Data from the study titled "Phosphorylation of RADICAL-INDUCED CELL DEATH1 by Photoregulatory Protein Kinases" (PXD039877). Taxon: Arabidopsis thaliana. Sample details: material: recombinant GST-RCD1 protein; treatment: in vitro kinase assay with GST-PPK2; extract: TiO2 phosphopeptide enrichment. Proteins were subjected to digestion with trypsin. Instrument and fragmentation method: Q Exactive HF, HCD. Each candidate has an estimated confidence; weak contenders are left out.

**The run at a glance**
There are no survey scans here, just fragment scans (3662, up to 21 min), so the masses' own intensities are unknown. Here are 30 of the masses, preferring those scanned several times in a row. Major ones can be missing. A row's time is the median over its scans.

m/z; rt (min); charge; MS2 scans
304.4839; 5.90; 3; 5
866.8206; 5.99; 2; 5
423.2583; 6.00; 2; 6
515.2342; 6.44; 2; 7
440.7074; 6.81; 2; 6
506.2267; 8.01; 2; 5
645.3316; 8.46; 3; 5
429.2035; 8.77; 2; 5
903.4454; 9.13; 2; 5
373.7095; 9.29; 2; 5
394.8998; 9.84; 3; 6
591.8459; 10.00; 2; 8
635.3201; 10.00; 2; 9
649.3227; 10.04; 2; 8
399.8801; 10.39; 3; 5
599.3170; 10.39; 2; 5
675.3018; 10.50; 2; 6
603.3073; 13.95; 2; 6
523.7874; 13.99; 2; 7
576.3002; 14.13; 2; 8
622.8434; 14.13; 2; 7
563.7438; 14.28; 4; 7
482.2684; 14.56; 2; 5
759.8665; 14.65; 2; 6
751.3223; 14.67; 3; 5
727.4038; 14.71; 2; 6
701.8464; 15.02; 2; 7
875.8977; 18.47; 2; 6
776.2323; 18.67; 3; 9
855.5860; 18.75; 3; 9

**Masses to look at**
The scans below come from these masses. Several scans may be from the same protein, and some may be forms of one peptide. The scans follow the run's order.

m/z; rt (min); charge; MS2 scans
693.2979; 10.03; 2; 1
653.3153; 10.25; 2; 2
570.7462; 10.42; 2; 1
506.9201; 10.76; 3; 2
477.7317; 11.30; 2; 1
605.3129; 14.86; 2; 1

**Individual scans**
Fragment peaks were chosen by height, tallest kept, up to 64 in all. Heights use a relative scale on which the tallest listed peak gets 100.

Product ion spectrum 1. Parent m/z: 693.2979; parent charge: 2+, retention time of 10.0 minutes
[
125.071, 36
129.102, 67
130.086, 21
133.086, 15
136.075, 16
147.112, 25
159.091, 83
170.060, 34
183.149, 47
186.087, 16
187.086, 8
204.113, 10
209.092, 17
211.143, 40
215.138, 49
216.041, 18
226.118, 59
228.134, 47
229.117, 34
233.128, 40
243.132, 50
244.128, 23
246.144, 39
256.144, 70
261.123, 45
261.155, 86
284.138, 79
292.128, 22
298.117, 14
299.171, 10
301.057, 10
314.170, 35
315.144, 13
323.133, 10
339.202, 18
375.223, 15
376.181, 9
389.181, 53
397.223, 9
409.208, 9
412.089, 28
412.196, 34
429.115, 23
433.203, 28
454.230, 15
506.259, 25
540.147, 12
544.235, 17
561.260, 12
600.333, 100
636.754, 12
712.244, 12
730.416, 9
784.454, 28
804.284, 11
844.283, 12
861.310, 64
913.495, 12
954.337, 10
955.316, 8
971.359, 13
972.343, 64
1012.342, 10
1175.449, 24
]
Peak assignments:
- 147.112: y1
- 261.155: y2
- 376.181: y3
- 433.203: y4
- 561.260: y5
- 804.284: y6
- 861.310: y7
- 1175.449: y9
- 636.754: y10 2+
- 211.143: b2
- 397.223: b3
- 129.102: y1-H2O
- 130.086: y1-NH3
- 244.128: y2-NH3
- 544.235: y5-NH3
- 844.283: y7-NH3
- 971.359: y8-H2O
- 972.343: y8-NH3
- 183.149: a2
- 412.196: PWQ internal
- 429.115: QGY(+79.97) internal
- 712.244: PWQGY(+79.97) internal
- 136.075: immonium Y
- 159.091: immonium W
- 216.041: immonium Y(ph)
Best candidate: LPWQGY(+79.97)QGDNK
P(correct): 0.99

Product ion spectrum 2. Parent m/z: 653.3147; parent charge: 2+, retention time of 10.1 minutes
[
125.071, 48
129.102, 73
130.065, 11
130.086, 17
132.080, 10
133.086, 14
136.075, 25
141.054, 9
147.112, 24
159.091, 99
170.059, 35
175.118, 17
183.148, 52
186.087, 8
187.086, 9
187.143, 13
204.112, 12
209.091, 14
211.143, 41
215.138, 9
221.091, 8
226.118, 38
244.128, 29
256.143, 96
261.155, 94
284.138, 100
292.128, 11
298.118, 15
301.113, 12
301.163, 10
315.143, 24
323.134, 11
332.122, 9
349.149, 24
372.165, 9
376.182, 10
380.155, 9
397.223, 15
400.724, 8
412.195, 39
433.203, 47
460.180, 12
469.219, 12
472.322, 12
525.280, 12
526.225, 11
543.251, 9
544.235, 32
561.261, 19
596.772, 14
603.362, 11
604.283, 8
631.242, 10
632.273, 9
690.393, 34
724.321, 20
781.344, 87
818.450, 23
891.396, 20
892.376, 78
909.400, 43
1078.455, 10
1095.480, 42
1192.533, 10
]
Against scan 1, the neutral mass is about 79.97 Da lighter. Recurring here: that scan's b2, b3, y1, y2, y3, y4 and y5. Shifted by that mass, divided by the ion's charge: that scan's y6 to 724.321, y7 to 781.344, y9 to 1095.480, y10 2+ to 596.772.
Peak assignments:
- 147.112: y1
- 261.155: y2
- 376.182: y3
- 433.203: y4
- 561.261: y5
- 724.321: y6
- 781.344: y7
- 909.400: y8
- 1095.480: y9
- 1192.533: y10
- 596.772: y10 2+
- 211.143: b2
- 397.223: b3
- 525.280: b4
- 129.102: y1-H2O
- 130.086: y1-NH3
- 244.128: y2-NH3
- 543.251: y5-H2O
- 544.235: y5-NH3
- 891.396: y8-H2O
- 892.376: y8-NH3
- 1078.455: y9-NH3
- 183.148: a2
- 186.087: QG internal
- 221.091: GY internal
- 256.143: PW-CO internal
- 284.138: PW internal
- 292.128: YQ internal
- 301.113: QGD internal
- 315.143: WQ internal
- 349.149: QGY internal
- 372.165: WQG internal
- 412.195: PWQ internal
- 469.219: PWQG internal
- 136.075: immonium Y
- 159.091: immonium W
Best candidate: LPWQGYQGDNK
P(correct): 0.99

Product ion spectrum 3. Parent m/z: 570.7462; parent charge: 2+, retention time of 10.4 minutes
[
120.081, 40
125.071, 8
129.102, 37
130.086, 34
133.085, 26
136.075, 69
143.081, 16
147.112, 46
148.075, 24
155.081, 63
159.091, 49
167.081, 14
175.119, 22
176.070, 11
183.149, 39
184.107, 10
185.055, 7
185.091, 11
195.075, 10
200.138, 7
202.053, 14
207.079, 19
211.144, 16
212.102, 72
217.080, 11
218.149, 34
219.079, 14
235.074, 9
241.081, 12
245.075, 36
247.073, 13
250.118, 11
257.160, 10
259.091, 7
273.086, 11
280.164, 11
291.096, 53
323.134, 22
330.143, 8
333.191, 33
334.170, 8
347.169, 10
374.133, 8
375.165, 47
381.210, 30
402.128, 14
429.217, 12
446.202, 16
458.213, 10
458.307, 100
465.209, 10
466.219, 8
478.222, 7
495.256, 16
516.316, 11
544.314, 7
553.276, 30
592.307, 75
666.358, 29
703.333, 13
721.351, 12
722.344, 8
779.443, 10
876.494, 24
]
Peak assignments:
- 147.112: y1
- 218.149: y2
- 381.210: y3
- 495.256: y4
- 592.307: y5
- 721.351: y6
- 176.070: b1
- 291.096: b2
- 129.102: y1-H2O
- 130.086: y1-NH3
- 200.138: y2-H2O
- 703.333: y6-H2O
- 273.086: b2-H2O
- 402.128: b3-H2O
- 148.075: a1
- 375.165: PNY internal
- 446.202: PNYA internal
- 120.081: immonium F
- 136.075: immonium Y
Best candidate: (+27.99)-FDEEPNYAK
P(correct): 0.85

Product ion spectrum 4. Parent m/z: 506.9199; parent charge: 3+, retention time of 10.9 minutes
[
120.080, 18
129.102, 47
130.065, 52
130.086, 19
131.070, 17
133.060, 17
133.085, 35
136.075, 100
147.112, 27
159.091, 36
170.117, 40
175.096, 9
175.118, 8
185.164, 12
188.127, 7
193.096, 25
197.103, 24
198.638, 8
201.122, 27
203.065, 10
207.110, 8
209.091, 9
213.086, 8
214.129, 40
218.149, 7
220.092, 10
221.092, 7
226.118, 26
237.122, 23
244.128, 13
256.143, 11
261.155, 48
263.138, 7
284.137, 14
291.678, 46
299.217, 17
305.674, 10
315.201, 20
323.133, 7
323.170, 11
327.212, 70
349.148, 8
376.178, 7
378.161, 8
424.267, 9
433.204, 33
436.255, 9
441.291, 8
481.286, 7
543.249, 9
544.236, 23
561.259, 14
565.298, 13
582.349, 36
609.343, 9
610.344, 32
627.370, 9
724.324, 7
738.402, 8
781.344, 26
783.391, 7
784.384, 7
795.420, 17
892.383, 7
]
Relative to scan 2, this peptide measures about 213.12 Da heavier. Recurring here: scan 2's y1, y2, y3, y4, y5, y6 and y7. Moved by the same mass: scan 2's b2 to 424.267 (b4 here), b3 to 610.344 (b5 here), b4 to 738.402 (b6 here).
Peak assignments:
- 147.112: y1
- 261.155: y2
- 376.178: y3
- 433.204: y4
- 561.259: y5
- 724.324: y6
- 781.344: y7
- 214.129: b2
- 327.212: b3
- 424.267: b4
- 610.344: b5
- 305.674: b5 2+
- 738.402: b6
- 795.420: b7
- 129.102: y1-H2O
- 130.086: y1-NH3
- 244.128: y2-NH3
- 543.249: y5-H2O
- 544.236: y5-NH3
- 892.383: y8-NH3
- 197.103: b2-NH3
- 299.217: a3
- 582.349: a5
- 193.096: GY-CO internal
- 221.092: GY internal
- 256.143: PW-CO internal
- 284.137: PW internal
- 349.148: QGY internal
- 136.075: immonium Y
- 159.091: immonium W
Best candidate: GRLPWQGYQGDNK
P(correct): 0.99

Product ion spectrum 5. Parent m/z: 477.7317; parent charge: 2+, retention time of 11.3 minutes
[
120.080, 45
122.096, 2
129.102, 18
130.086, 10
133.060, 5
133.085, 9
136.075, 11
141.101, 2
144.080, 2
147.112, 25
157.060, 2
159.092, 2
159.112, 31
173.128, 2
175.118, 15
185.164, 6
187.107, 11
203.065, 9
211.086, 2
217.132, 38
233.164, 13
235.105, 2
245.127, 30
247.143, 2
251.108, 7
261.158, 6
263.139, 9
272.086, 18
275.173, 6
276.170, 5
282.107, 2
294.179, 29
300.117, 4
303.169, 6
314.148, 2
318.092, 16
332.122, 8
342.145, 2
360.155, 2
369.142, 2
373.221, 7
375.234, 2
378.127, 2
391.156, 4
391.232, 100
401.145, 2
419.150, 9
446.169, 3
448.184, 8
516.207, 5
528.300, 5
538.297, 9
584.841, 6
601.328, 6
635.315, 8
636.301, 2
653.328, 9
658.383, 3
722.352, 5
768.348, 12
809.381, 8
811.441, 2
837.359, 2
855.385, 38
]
Peak assignments:
- 147.112: y1
- 294.179: y2
- 391.232: y3
- 538.297: y4
- 653.328: y5
- 768.348: y6
- 855.385: y7
- 187.107: b2
- 129.102: y1-H2O
- 130.086: y1-NH3
- 276.170: y2-H2O
- 373.221: y3-H2O
- 635.315: y5-H2O
- 636.301: y5-NH3
- 159.112: a2
- 203.065: SD internal
- 217.132: FP-CO internal
- 245.127: FP internal
- 318.092: SDS(+27.99) internal
- 342.145: S(+27.99)FP-H2O internal
- 360.155: S(+27.99)FP internal
- 378.127: DS(+27.99)F internal
- 120.080: immonium F
Best candidate: VSDS(+27.99)FPFK
P(correct): 0.90

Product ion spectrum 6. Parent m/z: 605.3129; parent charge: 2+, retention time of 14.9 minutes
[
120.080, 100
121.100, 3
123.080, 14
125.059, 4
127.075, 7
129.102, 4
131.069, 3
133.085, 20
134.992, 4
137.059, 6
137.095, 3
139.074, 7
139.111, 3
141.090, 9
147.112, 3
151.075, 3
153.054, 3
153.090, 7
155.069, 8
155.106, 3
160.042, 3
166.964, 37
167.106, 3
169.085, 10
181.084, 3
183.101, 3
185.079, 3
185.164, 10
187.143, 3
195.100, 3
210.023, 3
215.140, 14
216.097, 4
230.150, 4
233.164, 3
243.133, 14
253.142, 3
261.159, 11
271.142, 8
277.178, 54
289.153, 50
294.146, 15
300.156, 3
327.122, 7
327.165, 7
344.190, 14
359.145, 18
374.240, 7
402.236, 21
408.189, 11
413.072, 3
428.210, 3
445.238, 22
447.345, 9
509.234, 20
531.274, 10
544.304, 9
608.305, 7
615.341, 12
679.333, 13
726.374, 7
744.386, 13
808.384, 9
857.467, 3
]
Peak assignments:
- 147.112: y1
- 294.146: y2
- 408.189: y3
- 509.234: y4
- 608.305: y5
- 679.333: y6
- 808.384: y7
- 289.153: b2
- 402.236: b3
- 531.274: b4
- 129.102: y1-H2O
- 230.150: y2-CH4SO
- 344.190: y3-CH4SO
- 445.238: y4-CH4SO
- 544.304: y5-CH4SO
- 615.341: y6-CH4SO
- 744.386: y7-CH4SO
- 857.467: y8-CH4SO
- 271.142: b2-H2O
- 261.159: a2
- 374.240: a3
- 216.097: TN internal
- 243.133: LE internal
- 300.156: EAV internal
- 120.080: immonium F
Best candidate: (+27.99)-LFLEAVTNM(+15.99)K
P(correct): 0.90

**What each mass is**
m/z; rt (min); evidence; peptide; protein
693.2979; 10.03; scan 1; LPWQGY(+79.97)QGDNK; non-specific serine/threonine protein kinase (A0A384KXE3)
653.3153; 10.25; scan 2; LPWQGYQGDNK; non-specific serine/threonine protein kinase (A0A384KXE3)
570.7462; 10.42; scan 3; (+27.99)-FDEEPNYAK; non-specific serine/threonine protein kinase (A0A384KXE3)
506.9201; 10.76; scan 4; GRLPWQGYQGDNK; non-specific serine/threonine protein kinase (A0A384KXE3)
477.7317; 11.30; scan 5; VSDS(+27.99)FPFK; non-specific serine/threonine protein kinase (A0A384KXE3)
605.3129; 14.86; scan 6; (+27.99)-LFLEAVTNM(+15.99)K; non-specific serine/threonine protein kinase (A0A384KXE3)

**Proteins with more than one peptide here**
- Scans 1, 2, 3, 4, 5 and 6: 5 peptides of non-specific serine/threonine protein kinase (AXX17_At3g03350, A0A384KXE3). These scans cover residues 353-365, 391-409 and 577-584 of its 701 residues.